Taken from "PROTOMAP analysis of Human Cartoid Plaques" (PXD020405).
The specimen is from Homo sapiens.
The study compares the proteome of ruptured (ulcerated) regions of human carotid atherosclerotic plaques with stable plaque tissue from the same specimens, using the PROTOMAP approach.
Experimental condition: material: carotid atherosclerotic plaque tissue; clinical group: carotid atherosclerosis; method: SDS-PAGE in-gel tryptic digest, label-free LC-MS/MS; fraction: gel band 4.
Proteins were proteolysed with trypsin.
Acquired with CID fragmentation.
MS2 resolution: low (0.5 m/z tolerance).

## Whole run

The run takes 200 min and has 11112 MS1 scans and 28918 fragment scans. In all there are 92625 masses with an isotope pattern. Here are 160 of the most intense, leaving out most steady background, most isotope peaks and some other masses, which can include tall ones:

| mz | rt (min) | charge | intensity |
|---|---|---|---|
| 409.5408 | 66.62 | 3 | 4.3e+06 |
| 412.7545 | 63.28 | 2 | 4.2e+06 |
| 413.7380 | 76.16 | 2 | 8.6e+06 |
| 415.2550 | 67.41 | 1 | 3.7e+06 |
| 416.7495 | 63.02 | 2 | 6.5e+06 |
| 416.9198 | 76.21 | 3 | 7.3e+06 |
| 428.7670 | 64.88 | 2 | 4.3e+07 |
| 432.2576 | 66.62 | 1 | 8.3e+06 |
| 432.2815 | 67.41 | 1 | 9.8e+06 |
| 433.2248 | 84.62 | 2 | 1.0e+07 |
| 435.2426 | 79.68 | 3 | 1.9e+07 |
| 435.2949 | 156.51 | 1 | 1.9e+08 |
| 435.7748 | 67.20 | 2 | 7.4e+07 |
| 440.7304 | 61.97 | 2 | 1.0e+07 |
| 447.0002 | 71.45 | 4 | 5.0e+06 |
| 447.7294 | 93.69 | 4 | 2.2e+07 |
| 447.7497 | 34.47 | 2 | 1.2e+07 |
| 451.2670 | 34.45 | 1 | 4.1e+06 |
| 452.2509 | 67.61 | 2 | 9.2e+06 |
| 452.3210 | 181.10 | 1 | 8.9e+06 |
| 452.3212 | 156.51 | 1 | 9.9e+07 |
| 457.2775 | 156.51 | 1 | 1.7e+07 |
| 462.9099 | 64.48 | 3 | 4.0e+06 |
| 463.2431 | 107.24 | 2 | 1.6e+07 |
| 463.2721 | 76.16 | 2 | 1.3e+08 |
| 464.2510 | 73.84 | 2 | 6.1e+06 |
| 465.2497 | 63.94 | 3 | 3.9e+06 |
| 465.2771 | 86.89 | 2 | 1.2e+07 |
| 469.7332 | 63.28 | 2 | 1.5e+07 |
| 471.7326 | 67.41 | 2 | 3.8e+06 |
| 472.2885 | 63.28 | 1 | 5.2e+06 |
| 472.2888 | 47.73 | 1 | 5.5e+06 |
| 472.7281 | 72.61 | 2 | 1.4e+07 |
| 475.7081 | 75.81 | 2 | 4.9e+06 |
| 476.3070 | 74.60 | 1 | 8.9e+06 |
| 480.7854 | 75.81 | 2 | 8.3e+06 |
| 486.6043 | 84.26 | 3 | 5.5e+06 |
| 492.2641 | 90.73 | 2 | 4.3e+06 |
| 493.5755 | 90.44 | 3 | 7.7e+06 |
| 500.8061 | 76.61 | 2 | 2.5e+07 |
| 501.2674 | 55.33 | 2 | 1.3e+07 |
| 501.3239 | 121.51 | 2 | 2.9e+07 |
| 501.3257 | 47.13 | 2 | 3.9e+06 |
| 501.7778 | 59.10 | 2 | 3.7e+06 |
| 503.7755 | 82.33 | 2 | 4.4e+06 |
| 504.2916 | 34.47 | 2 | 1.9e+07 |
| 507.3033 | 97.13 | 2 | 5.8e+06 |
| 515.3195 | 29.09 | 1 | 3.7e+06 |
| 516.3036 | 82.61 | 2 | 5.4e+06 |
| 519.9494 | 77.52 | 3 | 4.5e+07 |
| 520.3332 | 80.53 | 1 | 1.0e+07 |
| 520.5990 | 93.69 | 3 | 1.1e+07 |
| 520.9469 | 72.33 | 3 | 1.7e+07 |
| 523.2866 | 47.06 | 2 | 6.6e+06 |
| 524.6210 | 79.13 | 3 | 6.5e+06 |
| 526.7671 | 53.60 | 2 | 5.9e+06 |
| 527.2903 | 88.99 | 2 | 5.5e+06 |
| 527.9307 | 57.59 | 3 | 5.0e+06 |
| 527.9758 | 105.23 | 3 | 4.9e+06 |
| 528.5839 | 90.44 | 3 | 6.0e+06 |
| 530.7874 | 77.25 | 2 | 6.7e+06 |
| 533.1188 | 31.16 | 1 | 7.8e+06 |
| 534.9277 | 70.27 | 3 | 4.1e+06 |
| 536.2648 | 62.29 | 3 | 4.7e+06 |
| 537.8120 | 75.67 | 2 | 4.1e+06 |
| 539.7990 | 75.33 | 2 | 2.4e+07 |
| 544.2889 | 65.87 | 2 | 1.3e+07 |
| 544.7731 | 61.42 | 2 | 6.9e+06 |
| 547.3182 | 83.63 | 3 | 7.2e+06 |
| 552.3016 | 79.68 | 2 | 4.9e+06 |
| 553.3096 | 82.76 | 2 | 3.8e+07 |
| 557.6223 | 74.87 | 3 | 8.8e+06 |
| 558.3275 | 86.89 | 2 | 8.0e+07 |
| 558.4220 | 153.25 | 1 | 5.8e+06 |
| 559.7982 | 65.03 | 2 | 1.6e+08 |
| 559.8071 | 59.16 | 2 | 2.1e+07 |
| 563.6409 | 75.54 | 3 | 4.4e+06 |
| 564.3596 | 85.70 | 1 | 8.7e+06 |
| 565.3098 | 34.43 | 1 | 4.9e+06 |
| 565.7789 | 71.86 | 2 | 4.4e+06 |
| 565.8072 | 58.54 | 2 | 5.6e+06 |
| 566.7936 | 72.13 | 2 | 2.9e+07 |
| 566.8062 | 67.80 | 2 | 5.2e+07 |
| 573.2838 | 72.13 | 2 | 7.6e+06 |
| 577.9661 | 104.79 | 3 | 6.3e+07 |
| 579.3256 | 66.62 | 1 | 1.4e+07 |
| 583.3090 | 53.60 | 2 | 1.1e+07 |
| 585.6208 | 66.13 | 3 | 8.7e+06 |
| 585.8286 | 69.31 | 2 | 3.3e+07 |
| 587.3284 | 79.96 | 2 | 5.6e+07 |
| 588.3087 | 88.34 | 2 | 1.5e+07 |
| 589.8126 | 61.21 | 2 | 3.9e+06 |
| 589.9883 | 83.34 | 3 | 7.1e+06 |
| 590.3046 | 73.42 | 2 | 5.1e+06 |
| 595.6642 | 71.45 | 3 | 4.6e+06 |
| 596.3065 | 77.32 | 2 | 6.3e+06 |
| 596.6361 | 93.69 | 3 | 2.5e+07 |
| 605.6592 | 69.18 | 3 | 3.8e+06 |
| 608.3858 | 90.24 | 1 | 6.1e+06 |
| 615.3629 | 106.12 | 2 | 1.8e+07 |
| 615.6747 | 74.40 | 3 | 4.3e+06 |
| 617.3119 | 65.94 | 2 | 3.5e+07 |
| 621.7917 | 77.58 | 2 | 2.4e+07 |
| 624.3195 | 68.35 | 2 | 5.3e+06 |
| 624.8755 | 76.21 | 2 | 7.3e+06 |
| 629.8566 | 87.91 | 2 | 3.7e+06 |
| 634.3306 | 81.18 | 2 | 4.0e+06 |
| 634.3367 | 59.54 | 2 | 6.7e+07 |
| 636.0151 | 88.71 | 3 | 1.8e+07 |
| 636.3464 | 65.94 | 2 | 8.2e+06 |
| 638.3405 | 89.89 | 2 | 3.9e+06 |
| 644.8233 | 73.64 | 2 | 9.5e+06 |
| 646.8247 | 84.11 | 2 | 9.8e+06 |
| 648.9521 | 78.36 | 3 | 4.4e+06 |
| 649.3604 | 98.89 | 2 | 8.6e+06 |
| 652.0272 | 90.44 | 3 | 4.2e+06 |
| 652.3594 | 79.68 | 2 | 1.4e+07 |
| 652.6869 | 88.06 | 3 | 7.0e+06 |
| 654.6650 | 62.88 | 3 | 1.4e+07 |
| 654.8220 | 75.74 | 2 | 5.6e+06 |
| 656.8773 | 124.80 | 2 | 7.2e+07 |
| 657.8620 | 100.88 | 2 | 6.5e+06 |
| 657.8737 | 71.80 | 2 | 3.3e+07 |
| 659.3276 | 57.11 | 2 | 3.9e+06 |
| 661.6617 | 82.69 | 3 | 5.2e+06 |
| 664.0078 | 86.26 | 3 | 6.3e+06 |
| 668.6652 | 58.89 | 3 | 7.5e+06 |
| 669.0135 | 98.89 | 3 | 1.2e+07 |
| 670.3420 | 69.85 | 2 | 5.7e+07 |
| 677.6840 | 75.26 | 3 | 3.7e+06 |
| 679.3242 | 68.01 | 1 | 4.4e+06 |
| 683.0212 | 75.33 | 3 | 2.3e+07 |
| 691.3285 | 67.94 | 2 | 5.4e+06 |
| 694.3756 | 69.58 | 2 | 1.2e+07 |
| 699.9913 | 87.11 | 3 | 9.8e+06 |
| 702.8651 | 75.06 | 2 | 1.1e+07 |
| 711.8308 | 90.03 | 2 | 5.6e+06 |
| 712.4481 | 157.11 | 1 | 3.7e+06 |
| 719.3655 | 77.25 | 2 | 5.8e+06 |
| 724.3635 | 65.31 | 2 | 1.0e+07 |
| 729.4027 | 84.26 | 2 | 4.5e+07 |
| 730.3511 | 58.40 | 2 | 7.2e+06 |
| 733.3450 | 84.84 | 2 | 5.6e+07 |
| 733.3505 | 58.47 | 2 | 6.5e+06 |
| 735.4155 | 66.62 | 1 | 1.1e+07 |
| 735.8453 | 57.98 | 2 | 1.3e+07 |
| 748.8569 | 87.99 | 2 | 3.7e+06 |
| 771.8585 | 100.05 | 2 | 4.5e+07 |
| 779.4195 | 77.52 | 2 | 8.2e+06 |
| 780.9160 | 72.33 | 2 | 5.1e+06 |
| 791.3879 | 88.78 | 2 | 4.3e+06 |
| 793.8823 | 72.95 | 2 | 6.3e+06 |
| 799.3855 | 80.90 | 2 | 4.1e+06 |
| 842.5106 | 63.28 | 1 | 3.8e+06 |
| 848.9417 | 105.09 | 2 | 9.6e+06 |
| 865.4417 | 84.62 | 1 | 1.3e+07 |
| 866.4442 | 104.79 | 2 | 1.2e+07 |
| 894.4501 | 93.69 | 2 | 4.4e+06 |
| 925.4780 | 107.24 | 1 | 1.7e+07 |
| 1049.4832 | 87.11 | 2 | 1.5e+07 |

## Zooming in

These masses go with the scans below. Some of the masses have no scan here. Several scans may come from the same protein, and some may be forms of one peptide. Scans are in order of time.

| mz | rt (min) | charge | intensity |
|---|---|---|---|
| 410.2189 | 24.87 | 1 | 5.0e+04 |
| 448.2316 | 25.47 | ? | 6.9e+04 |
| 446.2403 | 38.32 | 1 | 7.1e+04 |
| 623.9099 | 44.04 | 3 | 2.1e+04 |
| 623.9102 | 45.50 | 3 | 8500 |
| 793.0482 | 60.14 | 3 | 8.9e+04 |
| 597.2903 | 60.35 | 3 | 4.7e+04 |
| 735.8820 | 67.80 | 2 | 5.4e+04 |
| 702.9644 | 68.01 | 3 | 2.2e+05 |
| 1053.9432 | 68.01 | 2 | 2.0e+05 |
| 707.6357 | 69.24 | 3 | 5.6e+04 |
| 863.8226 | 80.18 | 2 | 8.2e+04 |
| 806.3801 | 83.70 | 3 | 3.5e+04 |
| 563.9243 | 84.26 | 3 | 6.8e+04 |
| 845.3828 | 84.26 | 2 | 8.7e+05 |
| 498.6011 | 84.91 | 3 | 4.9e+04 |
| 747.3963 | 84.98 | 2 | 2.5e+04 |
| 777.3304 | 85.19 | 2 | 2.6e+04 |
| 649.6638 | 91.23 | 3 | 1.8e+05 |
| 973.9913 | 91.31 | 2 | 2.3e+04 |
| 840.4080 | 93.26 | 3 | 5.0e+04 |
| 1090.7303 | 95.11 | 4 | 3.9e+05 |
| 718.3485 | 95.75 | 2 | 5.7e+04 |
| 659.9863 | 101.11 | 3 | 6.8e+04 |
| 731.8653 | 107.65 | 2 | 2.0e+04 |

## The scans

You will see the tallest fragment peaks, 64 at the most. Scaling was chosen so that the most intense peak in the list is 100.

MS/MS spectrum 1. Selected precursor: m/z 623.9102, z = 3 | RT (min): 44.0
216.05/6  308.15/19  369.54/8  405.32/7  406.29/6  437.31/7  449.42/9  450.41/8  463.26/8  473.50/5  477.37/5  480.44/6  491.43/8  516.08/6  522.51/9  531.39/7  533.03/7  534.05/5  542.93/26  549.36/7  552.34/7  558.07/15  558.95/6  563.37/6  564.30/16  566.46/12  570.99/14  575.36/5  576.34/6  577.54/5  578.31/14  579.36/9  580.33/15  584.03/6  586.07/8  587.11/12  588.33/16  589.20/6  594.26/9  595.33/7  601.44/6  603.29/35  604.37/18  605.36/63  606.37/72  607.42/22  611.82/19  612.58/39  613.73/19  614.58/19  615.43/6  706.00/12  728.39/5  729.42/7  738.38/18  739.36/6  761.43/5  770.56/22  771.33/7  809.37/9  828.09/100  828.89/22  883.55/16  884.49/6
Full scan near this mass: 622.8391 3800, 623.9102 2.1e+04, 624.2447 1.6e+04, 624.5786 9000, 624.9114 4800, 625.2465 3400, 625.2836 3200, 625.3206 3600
ID: NTDEDKWGDAC[Propionamide]DNC[Carbamidomethyl]R, probability 90%
Fragment assignments:
* 828.09 = y13++
* 770.56 = y12++
* 738.38 = y5
* 564.30 = y4
* 706.00 = y11++
* 809.37 = y6
* 449.42 = y3
* 491.43 = y8++
* 531.39 = b9++
* 216.05 = b2
* 739.36 = y5 13C

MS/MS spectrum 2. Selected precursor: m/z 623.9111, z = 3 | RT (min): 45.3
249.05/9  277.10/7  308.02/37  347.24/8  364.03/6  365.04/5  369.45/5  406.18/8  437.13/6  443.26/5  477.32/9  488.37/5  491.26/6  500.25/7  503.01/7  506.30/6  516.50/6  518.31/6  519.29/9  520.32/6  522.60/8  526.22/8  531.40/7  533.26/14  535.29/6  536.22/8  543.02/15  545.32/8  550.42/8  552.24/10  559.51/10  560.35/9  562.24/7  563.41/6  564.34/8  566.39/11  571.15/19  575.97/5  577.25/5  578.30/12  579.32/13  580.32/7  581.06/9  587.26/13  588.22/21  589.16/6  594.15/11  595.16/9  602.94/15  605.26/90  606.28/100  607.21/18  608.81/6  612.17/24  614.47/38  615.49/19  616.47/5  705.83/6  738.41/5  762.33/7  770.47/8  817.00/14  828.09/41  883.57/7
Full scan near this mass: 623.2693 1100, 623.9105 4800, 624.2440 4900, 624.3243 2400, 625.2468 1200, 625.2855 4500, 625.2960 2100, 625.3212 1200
ID: not identified

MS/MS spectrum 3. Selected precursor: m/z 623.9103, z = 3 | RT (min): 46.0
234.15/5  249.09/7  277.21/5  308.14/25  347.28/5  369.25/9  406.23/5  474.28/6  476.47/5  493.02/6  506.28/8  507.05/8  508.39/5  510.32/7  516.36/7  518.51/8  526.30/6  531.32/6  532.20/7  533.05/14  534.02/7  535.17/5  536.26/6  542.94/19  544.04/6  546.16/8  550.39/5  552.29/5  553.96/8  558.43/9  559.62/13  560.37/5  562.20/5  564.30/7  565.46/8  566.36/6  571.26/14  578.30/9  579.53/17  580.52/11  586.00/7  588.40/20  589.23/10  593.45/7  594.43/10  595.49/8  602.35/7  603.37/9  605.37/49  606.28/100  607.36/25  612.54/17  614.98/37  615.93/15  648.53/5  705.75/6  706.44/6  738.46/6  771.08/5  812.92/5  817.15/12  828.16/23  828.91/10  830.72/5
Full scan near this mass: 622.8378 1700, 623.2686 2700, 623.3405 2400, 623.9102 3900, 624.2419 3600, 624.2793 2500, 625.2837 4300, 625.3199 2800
ID: unidentified

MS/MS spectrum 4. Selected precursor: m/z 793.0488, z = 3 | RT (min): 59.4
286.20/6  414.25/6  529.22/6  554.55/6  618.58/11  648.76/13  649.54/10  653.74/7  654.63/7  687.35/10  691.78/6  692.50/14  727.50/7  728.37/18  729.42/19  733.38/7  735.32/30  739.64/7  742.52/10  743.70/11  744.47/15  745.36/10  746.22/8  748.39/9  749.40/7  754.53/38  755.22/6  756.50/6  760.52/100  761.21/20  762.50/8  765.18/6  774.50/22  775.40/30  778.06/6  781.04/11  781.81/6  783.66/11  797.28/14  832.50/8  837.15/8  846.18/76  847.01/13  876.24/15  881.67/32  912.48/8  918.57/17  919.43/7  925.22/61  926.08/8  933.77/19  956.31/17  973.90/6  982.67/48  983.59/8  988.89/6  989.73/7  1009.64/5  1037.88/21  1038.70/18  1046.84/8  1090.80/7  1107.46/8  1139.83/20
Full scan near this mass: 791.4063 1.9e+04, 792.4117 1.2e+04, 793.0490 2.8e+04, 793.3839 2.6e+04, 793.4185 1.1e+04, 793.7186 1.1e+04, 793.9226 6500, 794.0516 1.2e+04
ID: VGEQDSAPTQEKPTS[Phospho]PGKAIEK, probability 85%; or none of these, probability 15%
Fragment assignments:
* 760.52 = precursor-H3PO4+++
* 846.18 = y15++
* 925.22 = y17++
* 982.67 = y18++
* 881.67 = y16++
* 735.32 = b14++ or y20-H2O+++
* 1139.83 = y21++
* 933.77 = y18-H3PO4++
* 744.47 = b21+++
* 876.24 = y17-H3PO4++
* 797.28 = y14++ or y15-H3PO4++
* 618.58 = y11++
* 687.35 = b7
* 742.52 = y7
* 748.39 = y14-H3PO4++
* 837.15 = y15-H2O++
* 832.50 = y16-H3PO4++
* 1046.84 = y19++
* 912.48 = y9-H3PO4
* 1107.46 = y10
* 1090.80 = y21-H3PO4++
* 529.22 = b5
* 414.25 = b4
* 286.20 = b3
* 1009.64 = y10-H3PO4

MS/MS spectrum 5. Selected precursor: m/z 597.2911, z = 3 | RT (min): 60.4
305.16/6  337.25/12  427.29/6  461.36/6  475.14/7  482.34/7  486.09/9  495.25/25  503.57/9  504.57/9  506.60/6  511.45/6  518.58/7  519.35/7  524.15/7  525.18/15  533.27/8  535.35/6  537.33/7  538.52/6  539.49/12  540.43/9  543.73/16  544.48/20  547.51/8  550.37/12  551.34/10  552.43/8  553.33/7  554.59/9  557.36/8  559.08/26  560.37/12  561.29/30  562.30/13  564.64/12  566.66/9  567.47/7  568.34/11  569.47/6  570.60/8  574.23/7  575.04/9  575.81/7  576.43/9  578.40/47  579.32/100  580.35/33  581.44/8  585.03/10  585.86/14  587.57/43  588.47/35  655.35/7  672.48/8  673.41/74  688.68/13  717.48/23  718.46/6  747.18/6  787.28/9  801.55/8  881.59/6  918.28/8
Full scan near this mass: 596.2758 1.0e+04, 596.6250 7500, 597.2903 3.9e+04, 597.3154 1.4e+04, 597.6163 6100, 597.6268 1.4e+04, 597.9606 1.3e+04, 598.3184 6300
ID: LSSSADAN[Deamidated]GNAQPSSLAAK, probability 60%; or none of these, probability 40%
Fragment assignments:
* 673.41 = y7
* 561.29 = b6
* 495.25 = b11++
* 562.30 = b6 13C
* 337.25 = y7++
* 550.37 = b12-H2O++
* 576.43 = y6
* 918.28 = b10
* 801.55 = y8
* 655.35 = y7-H2O

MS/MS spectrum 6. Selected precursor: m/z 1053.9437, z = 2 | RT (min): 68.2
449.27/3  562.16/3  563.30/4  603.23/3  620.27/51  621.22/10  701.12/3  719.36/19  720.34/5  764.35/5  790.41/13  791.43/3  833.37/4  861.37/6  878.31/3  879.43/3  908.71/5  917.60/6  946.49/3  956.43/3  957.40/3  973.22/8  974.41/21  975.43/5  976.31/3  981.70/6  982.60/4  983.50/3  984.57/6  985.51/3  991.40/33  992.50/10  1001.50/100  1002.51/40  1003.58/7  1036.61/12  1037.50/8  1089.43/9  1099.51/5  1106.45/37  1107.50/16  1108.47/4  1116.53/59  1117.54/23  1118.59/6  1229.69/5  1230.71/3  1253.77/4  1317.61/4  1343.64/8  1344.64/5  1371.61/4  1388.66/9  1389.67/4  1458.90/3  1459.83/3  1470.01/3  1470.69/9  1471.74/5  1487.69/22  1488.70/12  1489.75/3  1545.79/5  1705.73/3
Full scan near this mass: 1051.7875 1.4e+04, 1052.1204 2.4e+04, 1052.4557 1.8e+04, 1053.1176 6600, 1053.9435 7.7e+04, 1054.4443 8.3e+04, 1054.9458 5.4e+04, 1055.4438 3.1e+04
ID: LC[Carbamidomethyl]QC[Carbamidomethyl]SDNIDPNAVGNC[Carbamidomethyl]NR, probability 99%
Fragment assignments:
* 1001.50 = y9
* 1116.53 = y10
* 620.27 = y5
* 1002.51 = y9 13C
* 1106.45 = b9
* 991.40 = b8
* 1117.54 = y10 13C
* 1487.69 = b13
* 974.41 = b8-NH3
* 719.36 = y6
* 1107.50 = b9 13C
* 790.41 = y7
* 1488.70 = b13 13C
* 992.50 = b8 13C
* 621.22 = y5 13C
* 1388.66 = b12
* 1089.43 = b9-NH3
* 1470.69 = b13-NH3
* 1343.64 = y12
* 917.60 = y16++
* 861.37 = b7-NH3
* 720.34 = y6 13C
* 1545.79 = y14
* 1099.51 = y10-NH3
* 764.35 = b6
* 1344.64 = y12 13C
* 1471.74 = b13-NH3 13C
* 975.43 = b8-NH3 13C
* 1229.69 = y11
* 1317.61 = b11
* 563.30 = y4
* 1389.67 = b12 13C
* 1371.61 = b12-NH3
* 878.31 = b7
* 449.27 = y3
* 603.23 = y5-NH3
* 1230.71 = y11 13C
* 562.16 = b4
* 1705.73 = y15
* 791.43 = y7 13C

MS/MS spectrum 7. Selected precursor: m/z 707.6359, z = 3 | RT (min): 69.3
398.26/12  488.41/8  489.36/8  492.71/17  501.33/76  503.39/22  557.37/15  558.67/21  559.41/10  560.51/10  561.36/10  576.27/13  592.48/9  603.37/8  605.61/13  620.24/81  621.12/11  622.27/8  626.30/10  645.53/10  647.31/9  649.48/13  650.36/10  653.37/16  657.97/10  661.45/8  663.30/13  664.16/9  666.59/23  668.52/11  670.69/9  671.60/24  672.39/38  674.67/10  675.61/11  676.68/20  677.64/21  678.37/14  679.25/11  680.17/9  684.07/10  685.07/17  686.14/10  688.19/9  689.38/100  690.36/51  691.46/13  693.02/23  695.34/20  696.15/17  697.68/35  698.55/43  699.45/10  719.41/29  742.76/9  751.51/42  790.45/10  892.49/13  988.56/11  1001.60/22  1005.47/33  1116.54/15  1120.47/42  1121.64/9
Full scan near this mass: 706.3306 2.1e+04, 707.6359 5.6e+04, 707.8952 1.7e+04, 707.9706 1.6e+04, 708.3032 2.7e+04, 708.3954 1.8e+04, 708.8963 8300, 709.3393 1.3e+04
Relative to scan 6, this peptide measures about 14.01 Da heavier. The peaks in common include that scan's y5, y6, y7, y9 and y10. Moved by the same mass: that scan's b4 to 576.27, b8 to 1005.47, b9 to 1120.47.
ID: LC[Carbamidomethyl]QC[Propionamide]SDNIDPNAVGNC[Carbamidomethyl]NR, probability 70%; or none of these, probability 30%
Fragment assignments:
* 620.24 = y5
* 501.33 = y9++
* 751.51 = b13++
* 1120.47 = b9
* 672.39 = y12++
* 1005.47 = b8
* 719.41 = y6
* 693.02 = b12-H2O++
* 666.59 = b11++
* 1001.60 = y9
* 1116.54 = y10
* 663.30 = b5
* 576.27 = b4
* 621.12 = y5 13C
* 790.45 = y7
* 1121.64 = b9 13C

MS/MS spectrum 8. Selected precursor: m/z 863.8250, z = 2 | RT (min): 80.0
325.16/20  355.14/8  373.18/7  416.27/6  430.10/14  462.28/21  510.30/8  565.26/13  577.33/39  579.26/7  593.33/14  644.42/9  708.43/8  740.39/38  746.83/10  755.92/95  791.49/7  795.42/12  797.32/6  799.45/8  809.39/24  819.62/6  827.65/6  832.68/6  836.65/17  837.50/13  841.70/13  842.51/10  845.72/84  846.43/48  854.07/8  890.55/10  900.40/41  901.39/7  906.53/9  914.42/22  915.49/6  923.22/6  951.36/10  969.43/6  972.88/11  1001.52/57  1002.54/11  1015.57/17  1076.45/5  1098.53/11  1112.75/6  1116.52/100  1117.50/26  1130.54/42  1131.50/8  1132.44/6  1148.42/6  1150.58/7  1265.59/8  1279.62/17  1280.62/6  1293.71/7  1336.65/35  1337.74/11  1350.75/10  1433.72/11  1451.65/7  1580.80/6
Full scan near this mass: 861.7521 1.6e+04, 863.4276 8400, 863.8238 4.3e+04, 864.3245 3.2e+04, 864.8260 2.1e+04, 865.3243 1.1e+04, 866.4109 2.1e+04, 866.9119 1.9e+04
ID: ESC[Propionamide]GYDTC[Carbamidomethyl]YDWEK, probability 90%
Fragment assignments:
* 1116.52 = y8
* 755.92 = y11++
* 1001.52 = y7
* 900.40 = y6
* 577.33 = y4
* 740.39 = y5
* 1336.65 = y10
* 1117.50 = y8 13C
* 809.39 = b7-H2O
* 462.28 = y3
* 1279.62 = y9
* 593.33 = b5-H2O
* 430.10 = b4-H2O
* 1098.53 = y8-H2O
* 1337.74 = y10 13C
* 1002.54 = y7 13C
* 746.83 = y11-H2O++
* 799.45 = y12++ or a7
* 1265.59 = b10
* 1150.58 = b9
* 373.18 = b3-H2O
* 1451.65 = b11
* 901.39 = y6 13C
* 1280.62 = y9 13C
* 969.43 = b8-H2O

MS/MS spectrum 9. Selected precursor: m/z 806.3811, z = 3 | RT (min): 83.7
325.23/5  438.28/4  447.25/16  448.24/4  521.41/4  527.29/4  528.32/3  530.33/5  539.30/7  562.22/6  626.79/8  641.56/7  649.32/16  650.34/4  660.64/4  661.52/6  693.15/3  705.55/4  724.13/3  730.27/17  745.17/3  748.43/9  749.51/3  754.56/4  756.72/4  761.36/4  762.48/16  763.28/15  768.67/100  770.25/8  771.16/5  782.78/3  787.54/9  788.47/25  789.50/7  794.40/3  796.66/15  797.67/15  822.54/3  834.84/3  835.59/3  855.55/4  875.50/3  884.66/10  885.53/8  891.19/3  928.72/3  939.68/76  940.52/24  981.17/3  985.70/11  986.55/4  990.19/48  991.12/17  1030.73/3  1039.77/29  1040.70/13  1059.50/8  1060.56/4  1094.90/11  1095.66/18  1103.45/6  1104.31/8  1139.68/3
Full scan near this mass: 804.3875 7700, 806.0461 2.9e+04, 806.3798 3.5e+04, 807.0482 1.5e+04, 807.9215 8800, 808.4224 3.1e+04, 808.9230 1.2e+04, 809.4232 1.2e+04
ID: IPQVTPADSGEYVC[Carbamidomethyl]H[Oxidation]VSNGAGSR, probability 65%; or none of these, probability 35%
Fragment assignments:
* 768.67 = y22+++
* 939.68 = y18++
* 990.19 = y19++
* 1039.77 = y20++
* 730.27 = y8-NH3
* 447.25 = y5
* 985.70 = b18++
* 448.24 = y5 13C
* 438.28 = b4
* 521.41 = b5-H2O
* 822.54 = b8

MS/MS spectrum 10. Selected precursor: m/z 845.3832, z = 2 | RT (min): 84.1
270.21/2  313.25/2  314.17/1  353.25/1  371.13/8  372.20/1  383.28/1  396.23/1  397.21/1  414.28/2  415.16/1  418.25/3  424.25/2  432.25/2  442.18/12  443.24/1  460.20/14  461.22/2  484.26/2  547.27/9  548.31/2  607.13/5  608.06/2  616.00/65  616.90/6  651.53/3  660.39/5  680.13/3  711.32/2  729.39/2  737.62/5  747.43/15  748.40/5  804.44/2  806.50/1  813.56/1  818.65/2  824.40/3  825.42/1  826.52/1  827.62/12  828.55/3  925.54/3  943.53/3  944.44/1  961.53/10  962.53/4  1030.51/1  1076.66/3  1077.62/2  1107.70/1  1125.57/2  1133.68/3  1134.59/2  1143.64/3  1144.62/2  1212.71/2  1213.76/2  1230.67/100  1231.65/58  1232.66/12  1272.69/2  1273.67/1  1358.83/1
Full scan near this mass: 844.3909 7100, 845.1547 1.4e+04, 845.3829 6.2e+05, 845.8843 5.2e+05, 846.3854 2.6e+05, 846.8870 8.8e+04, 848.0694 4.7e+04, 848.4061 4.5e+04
ID: ESDGAPGDLTSLENER, probability 99%
Fragment assignments:
* 1230.67 = y11
* 616.00 = y11++
* 1231.65 = y11 13C
* 747.43 = y6
* 460.20 = b5
* 442.18 = b5-H2O
* 961.53 = y8
* 547.27 = y4
* 371.13 = b4-H2O
* 660.39 = y5
* 748.40 = y6 13C
* 737.62 = y14++
* 962.53 = y8 13C
* 651.53 = y12++
* 824.40 = b9-H2O
* 925.54 = b10-H2O
* 418.25 = y3
* 1143.64 = b12
* 1076.66 = y9
* 680.13 = y13++
* 1133.68 = y10
* 548.31 = y4 13C
* 461.22 = b5 13C
* 1134.59 = y10 13C
* 1077.62 = y9 13C
* 1144.62 = b12 13C
* 372.20 = b4-H2O 13C
* 1030.51 = b11
* 443.24 = b5-H2O 13C
* 825.42 = b9-H2O 13C

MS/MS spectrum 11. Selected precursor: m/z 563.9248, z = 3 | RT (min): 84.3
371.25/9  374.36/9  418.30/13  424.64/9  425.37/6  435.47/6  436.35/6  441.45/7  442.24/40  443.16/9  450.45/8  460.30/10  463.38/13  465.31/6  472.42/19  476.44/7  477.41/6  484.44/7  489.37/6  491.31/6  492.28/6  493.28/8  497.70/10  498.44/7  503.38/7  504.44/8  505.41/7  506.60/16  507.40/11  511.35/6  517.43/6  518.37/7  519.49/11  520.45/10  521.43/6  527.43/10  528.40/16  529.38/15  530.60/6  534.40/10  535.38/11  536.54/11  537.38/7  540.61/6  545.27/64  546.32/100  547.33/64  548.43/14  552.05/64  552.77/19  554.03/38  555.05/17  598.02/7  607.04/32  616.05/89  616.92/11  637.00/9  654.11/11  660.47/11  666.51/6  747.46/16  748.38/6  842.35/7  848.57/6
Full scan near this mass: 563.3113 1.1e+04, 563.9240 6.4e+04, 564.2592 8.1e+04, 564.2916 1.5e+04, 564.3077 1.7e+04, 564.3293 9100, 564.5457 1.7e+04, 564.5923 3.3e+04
The same neutral mass as scan 10, at another charge and at about the same time. Shared peaks include scan 10's b5, y3, y5, y6 and y11++.
ID: ESDGAPGDLTSLENER, probability 90%
Fragment assignments:
* 616.05 = y11++
* 442.24 = b5-H2O
* 472.42 = b10++ or y8-H2O++
* 747.46 = y6
* 418.30 = y3
* 660.47 = y5
* 460.30 = b5
* 374.36 = y6++
* 371.25 = b4-H2O
* 443.16 = b5-H2O 13C
* 637.00 = b13++
* 842.35 = b9
* 748.38 = y6 13C
* 848.57 = y7

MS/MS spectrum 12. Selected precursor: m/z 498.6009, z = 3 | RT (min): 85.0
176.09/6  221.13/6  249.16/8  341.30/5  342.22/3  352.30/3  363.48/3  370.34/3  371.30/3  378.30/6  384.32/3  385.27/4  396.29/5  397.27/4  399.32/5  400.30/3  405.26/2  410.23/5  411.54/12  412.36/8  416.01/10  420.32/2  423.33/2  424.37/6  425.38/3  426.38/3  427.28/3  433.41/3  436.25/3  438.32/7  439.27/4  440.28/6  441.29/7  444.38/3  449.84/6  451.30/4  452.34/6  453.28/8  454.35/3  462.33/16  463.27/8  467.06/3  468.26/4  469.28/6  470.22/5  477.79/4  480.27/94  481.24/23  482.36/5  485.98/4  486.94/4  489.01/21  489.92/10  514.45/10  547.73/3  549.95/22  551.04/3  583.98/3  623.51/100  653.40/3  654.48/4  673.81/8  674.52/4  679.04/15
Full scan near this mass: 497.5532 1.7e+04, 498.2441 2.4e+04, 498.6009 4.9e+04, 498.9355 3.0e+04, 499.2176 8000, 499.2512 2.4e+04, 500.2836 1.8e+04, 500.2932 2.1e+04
ID: FTFAETAGLRPGAR, probability 98%
Fragment assignments:
* 623.51 = y12++
* 549.95 = y11++
* 514.45 = y10++
* 416.01 = y12+++
* 249.16 = b2
* 396.29 = b3

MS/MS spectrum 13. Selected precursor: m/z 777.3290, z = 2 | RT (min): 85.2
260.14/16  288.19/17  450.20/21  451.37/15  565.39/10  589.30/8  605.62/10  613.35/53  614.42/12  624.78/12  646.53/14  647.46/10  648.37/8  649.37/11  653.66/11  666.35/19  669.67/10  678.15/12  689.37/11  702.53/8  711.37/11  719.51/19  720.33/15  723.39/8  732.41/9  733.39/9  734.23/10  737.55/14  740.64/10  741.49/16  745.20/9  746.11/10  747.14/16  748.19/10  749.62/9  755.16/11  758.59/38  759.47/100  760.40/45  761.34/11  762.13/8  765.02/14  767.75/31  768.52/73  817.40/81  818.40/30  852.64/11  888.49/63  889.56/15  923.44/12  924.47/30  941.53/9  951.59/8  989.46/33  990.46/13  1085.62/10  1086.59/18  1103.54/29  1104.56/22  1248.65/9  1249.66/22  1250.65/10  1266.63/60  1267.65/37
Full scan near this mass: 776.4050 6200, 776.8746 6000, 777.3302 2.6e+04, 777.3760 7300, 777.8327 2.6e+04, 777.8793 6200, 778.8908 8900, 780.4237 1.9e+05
ID: C[Propionamide]IYNTAGFYC[Carbamidomethyl]DR, probability 75%; or none of these, probability 25%
Fragment assignments:
* 817.40 = y6
* 768.52 = precursor-H2O++
* 888.49 = y7
* 1266.63 = y10
* 613.35 = y4
* 760.40 = y5
* 1267.65 = y10 13C
* 989.46 = y8
* 818.40 = y6 13C
* 924.47 = b8-NH3
* 1103.54 = y9
* 450.20 = y3
* 666.35 = b5
* 1086.59 = b9-H2O
* 288.19 = b2
* 260.14 = a2
* 889.56 = y7 13C
* 990.46 = y8 13C
* 923.44 = b8-H2O
* 614.42 = y4 13C
* 649.37 = b5-NH3
* 761.34 = y5 13C
* 565.39 = b4
* 941.53 = b8

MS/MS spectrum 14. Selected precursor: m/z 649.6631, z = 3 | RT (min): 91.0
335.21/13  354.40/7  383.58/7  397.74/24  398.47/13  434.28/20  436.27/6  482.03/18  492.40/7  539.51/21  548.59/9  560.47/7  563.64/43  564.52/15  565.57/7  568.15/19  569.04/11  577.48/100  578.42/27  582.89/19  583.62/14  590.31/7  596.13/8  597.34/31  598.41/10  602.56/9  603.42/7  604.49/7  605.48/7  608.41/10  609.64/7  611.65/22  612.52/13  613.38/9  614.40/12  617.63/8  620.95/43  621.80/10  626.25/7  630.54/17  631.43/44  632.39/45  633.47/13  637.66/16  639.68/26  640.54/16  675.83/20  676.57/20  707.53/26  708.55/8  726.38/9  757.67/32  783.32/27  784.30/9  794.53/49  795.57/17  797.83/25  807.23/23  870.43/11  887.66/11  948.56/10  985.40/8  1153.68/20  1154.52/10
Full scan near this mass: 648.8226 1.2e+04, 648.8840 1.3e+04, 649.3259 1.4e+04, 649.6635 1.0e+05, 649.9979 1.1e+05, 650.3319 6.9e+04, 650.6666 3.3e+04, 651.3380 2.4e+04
ID: LRLPQVSPADSGEYVC[Carbamidomethyl]R, probability 99%
Fragment assignments:
* 577.48 = y10++
* 794.53 = b7
* 620.95 = y11++
* 757.67 = b14++
* 597.34 = y4
* 783.32 = y6
* 707.53 = b6
* 397.74 = b7++
* 807.23 = b15++
* 611.65 = b12++
* 539.51 = b10++
* 675.83 = b13++
* 1153.68 = y10
* 434.28 = y3
* 582.89 = b11++
* 482.03 = b9++
* 795.57 = b7 13C
* 335.21 = y2
* 870.43 = y7
* 608.41 = b5
* 598.41 = y4 13C
* 1154.52 = y10 13C
* 602.56 = b12-H2O++
* 784.30 = y6 13C
* 726.38 = y5
* 708.55 = b6 13C
* 985.40 = y8
* 354.40 = b6++

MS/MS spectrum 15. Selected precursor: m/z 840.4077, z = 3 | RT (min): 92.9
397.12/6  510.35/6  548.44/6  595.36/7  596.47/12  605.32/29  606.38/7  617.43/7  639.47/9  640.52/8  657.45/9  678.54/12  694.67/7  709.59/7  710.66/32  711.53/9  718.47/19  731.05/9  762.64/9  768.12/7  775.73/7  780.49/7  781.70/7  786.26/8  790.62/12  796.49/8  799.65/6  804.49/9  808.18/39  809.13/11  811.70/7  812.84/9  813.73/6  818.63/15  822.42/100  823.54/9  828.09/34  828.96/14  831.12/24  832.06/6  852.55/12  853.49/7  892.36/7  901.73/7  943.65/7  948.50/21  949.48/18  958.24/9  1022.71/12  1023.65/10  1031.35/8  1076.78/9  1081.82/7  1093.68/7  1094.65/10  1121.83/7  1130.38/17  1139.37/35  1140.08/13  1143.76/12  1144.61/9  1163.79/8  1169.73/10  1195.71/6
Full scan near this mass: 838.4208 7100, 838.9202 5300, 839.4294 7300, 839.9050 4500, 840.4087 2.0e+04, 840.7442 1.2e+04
ID: LKPFFEGM[Oxidation]SQ[Deamidated]SSSQTEIGSLNSK, probability 50%; or LKPFFEGM[Oxidation]SQSSSQ[Deamidated]TEIGSLNSK, probability 15%; or LKP[Oxidation]FFEGMSQ[Deamidated]SSSQTEIGSLNSK, probability 10%; or LKPFFEGM[Oxidation]SQSSSQTEIGSLNSK at M+1, probability 5%; or none of these, probability 20%
Fragment assignments, assuming the first:
* 1139.37 = y21++
* 828.09 = b15-H2O++
* 605.32 = y6
* 948.50 = y9
* 718.47 = y7
* 1143.76 = b21++
* 1076.78 = y10
* 958.24 = b17++
* 1163.79 = y11
* 606.38 = y6 13C
* 901.73 = b16++
* 548.44 = y5

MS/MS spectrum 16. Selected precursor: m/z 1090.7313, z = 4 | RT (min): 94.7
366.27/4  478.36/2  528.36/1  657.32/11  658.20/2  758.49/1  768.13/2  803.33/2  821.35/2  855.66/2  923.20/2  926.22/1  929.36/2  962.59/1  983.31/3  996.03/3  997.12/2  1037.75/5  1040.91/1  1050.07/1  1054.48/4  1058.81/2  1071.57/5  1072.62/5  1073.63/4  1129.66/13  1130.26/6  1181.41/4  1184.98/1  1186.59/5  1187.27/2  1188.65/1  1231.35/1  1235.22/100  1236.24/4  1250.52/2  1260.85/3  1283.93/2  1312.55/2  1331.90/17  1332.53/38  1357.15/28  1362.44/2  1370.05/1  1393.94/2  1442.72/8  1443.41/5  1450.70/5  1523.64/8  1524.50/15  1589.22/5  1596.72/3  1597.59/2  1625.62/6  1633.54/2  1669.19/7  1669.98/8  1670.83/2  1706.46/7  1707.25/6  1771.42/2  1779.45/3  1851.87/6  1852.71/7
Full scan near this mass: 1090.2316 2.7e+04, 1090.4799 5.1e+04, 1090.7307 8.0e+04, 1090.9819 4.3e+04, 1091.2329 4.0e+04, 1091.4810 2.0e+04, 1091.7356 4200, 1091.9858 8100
ID: NPCHNGGLCEEISQEVRGDVFPSYTCTCLKGYAGNHCETK, probability 35%; or none of these, probability 65%
Fragment assignments:
* 1235.22 = b23++
* 1524.50 = y14
* 1669.98 = b31++
* 366.27 = y6++
* 1250.52 = b12-NH3

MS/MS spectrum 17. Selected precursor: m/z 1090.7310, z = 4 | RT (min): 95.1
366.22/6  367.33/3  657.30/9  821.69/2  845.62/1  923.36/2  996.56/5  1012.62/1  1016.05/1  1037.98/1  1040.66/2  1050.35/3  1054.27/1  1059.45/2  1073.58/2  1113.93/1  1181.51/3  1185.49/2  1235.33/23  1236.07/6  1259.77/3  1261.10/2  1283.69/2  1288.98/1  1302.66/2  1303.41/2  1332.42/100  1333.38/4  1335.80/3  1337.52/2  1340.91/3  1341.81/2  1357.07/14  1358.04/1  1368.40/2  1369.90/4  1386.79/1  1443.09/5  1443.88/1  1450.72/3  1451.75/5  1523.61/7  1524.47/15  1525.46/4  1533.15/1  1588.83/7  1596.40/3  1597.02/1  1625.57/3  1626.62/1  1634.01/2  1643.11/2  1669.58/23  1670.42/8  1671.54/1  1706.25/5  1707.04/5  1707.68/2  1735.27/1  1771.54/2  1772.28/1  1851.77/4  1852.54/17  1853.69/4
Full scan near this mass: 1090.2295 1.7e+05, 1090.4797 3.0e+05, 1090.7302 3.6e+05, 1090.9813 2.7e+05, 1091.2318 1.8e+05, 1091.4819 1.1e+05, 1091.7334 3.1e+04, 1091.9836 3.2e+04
ID: no reliable match

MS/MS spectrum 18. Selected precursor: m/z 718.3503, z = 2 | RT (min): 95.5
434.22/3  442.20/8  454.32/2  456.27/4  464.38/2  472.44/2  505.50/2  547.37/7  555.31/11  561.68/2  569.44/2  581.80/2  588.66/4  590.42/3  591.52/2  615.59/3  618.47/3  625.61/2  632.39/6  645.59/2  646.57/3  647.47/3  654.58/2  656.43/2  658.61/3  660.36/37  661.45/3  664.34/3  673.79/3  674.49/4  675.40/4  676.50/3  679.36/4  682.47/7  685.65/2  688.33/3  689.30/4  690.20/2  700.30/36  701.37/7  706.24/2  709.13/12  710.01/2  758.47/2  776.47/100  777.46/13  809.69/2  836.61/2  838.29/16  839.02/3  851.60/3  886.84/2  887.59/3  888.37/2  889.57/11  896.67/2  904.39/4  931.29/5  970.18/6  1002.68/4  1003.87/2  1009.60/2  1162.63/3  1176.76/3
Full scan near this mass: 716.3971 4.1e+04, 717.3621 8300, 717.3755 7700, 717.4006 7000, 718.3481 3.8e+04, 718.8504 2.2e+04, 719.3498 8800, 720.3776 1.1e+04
ID: C[Propionamide]VC[Carbamidomethyl]LLPPQC[Carbamidomethyl]FK, probability 75%; or none of these, probability 25%
Fragment assignments:
* 776.47 = y6
* 660.36 = b5
* 777.46 = y6 13C
* 709.13 = precursor-H2O++
* 889.57 = y7
* 547.37 = b4
* 632.39 = a5
* 1002.68 = y8
* 679.36 = y5
* 434.22 = b3
* 1162.63 = y9
* 661.45 = b5 13C
* 454.32 = y3
* 758.47 = y6-H2O
* 1003.87 = y8 13C

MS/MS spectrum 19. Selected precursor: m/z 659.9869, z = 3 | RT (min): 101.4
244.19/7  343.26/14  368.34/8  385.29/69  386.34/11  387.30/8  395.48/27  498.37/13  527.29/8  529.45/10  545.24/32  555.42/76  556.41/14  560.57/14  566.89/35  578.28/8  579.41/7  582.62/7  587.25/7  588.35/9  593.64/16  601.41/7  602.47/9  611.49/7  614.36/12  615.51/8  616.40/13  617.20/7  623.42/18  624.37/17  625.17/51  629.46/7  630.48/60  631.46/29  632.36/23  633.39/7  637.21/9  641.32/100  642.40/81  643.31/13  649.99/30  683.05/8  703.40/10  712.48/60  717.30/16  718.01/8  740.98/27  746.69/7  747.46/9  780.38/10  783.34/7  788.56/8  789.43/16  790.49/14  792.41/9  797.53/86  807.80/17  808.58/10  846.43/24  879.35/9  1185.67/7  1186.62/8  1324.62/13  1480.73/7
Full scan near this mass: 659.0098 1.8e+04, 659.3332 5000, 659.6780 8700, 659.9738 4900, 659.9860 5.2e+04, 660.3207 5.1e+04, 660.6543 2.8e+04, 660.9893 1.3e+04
ID: STQDLSDVSM[Oxidation]DEVGIPLR, probability 99%
Fragment assignments:
* 797.53 = b15++
* 555.42 = y5
* 385.29 = y3
* 712.48 = b13++
* 566.89 = y10++
* 545.24 = b5
* 740.98 = b14++
* 846.43 = b8
* 717.30 = y13++
* 556.41 = y5 13C
* 616.40 = y11++
* 498.37 = y4
* 1324.62 = b12
* 614.36 = b6-H2O
* 386.34 = y3 13C
* 703.40 = b13-H2O++
* 747.46 = b7
* 527.29 = b5-H2O
* 368.34 = y3-NH3
* 788.56 = b15-H2O++
* 1480.73 = b14

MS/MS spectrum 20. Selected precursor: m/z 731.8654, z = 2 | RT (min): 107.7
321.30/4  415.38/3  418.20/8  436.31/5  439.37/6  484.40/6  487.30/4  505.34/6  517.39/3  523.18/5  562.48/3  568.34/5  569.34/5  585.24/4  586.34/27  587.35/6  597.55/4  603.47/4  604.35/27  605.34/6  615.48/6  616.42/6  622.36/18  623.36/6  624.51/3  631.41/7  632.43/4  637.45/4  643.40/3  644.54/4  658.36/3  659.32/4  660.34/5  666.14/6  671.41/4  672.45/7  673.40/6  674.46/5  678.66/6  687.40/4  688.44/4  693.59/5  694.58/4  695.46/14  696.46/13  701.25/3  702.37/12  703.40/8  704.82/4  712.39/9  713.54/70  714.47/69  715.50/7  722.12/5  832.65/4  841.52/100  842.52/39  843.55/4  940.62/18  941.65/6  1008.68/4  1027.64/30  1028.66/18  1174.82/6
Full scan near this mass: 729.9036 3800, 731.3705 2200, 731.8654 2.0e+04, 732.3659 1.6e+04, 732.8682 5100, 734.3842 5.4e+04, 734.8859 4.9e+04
ID: GGSSFSVPIFYSSK, probability 99%
Fragment assignments:
* 841.52 = y7
* 842.52 = y7 13C
* 1027.64 = y9
* 604.35 = b7-H2O
* 622.36 = b7
* 1028.66 = y9 13C
* 940.62 = y8
* 702.37 = b8-NH3
* 418.20 = b5-H2O
* 631.41 = y5
* 605.34 = b7-H2O 13C
* 941.65 = y8 13C
* 623.36 = b7 13C
* 484.40 = y4
* 436.31 = b5
* 321.30 = y3

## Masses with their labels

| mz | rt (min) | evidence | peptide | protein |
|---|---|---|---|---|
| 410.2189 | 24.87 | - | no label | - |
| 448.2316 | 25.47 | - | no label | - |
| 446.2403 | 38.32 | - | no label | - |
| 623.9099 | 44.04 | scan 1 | NTDEDKWGDAC[Propionamide]DNC[Carbamidomethyl]R | COMP |
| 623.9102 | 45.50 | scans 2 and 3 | no label | - |
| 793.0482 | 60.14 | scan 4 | VGEQDSAPTQEKPTS[Phospho]PGKAIEK | SORBS1 |
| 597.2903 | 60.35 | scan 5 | LSSSADAN[Deamidated]GNAQPSSLAAK (uncertain) | SORBS1, if the peptide is right |
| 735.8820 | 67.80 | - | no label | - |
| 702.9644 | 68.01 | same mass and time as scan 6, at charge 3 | LC[Carbamidomethyl]QC[Carbamidomethyl]SDNIDPNAVGNC[Carbamidomethyl]NR | LAMC1 |
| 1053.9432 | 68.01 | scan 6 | LC[Carbamidomethyl]QC[Carbamidomethyl]SDNIDPNAVGNC[Carbamidomethyl]NR | LAMC1 |
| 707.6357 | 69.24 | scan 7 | LC[Carbamidomethyl]QC[Propionamide]SDNIDPNAVGNC[Carbamidomethyl]NR (uncertain) | LAMC1, if the peptide is right |
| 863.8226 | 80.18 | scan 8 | ESC[Propionamide]GYDTC[Carbamidomethyl]YDWEK | C6 |
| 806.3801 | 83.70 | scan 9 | IPQVTPADSGEYVC[Carbamidomethyl]H[Oxidation]VSNGAGSR (uncertain) | HSPG2, if the peptide is right |
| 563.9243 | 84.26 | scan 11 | ESDGAPGDLTSLENER | SORBS1 |
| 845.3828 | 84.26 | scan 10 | ESDGAPGDLTSLENER | SORBS1 |
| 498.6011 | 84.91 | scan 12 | FTFAETAGLRPGAR | SIPA1 |
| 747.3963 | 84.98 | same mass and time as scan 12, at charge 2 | FTFAETAGLRPGAR | SIPA1 |
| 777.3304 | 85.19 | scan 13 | C[Propionamide]IYNTAGFYC[Carbamidomethyl]DR (uncertain) | LAMC1, if the peptide is right |
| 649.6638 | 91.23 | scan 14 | LRLPQVSPADSGEYVC[Carbamidomethyl]R | HSPG2 |
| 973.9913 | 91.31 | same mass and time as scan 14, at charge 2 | LRLPQVSPADSGEYVC[Carbamidomethyl]R | HSPG2 |
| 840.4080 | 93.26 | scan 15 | LKPFFEGM[Oxidation]SQ[Deamidated]SSSQTEIGSLNSK (only a guess) | PACS1, if the peptide is right |
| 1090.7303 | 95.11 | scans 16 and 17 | NPCHNGGLCEEISQEVRGDVFPSYTCTCLKGYAGNHCETK (only a guess) | MFGE8, if the peptide is right |
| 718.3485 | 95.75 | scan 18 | C[Propionamide]VC[Carbamidomethyl]LLPPQC[Carbamidomethyl]FK (uncertain) | C6, if the peptide is right |
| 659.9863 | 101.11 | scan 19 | STQDLSDVSM[Oxidation]DEVGIPLR | SORBS1 |
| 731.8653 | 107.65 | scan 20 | GGSSFSVPIFYSSK | C6 |

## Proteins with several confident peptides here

- Scans 4, 10, 11 and 19: 3 peptides of Sorbin and SH3 domain-containing protein 1 (SORBS1, Q9BX66). These scans cover residues 336-357, 369-386 and 664-679 of its 1292 residues. Scan 5 may belong here too.
- Scans 8 and 20: 2 peptides of Complement component C6 (C6, P13671). These scans cover residues 275-288 and 860-872 of its 934 residues. Scan 18 may belong here too.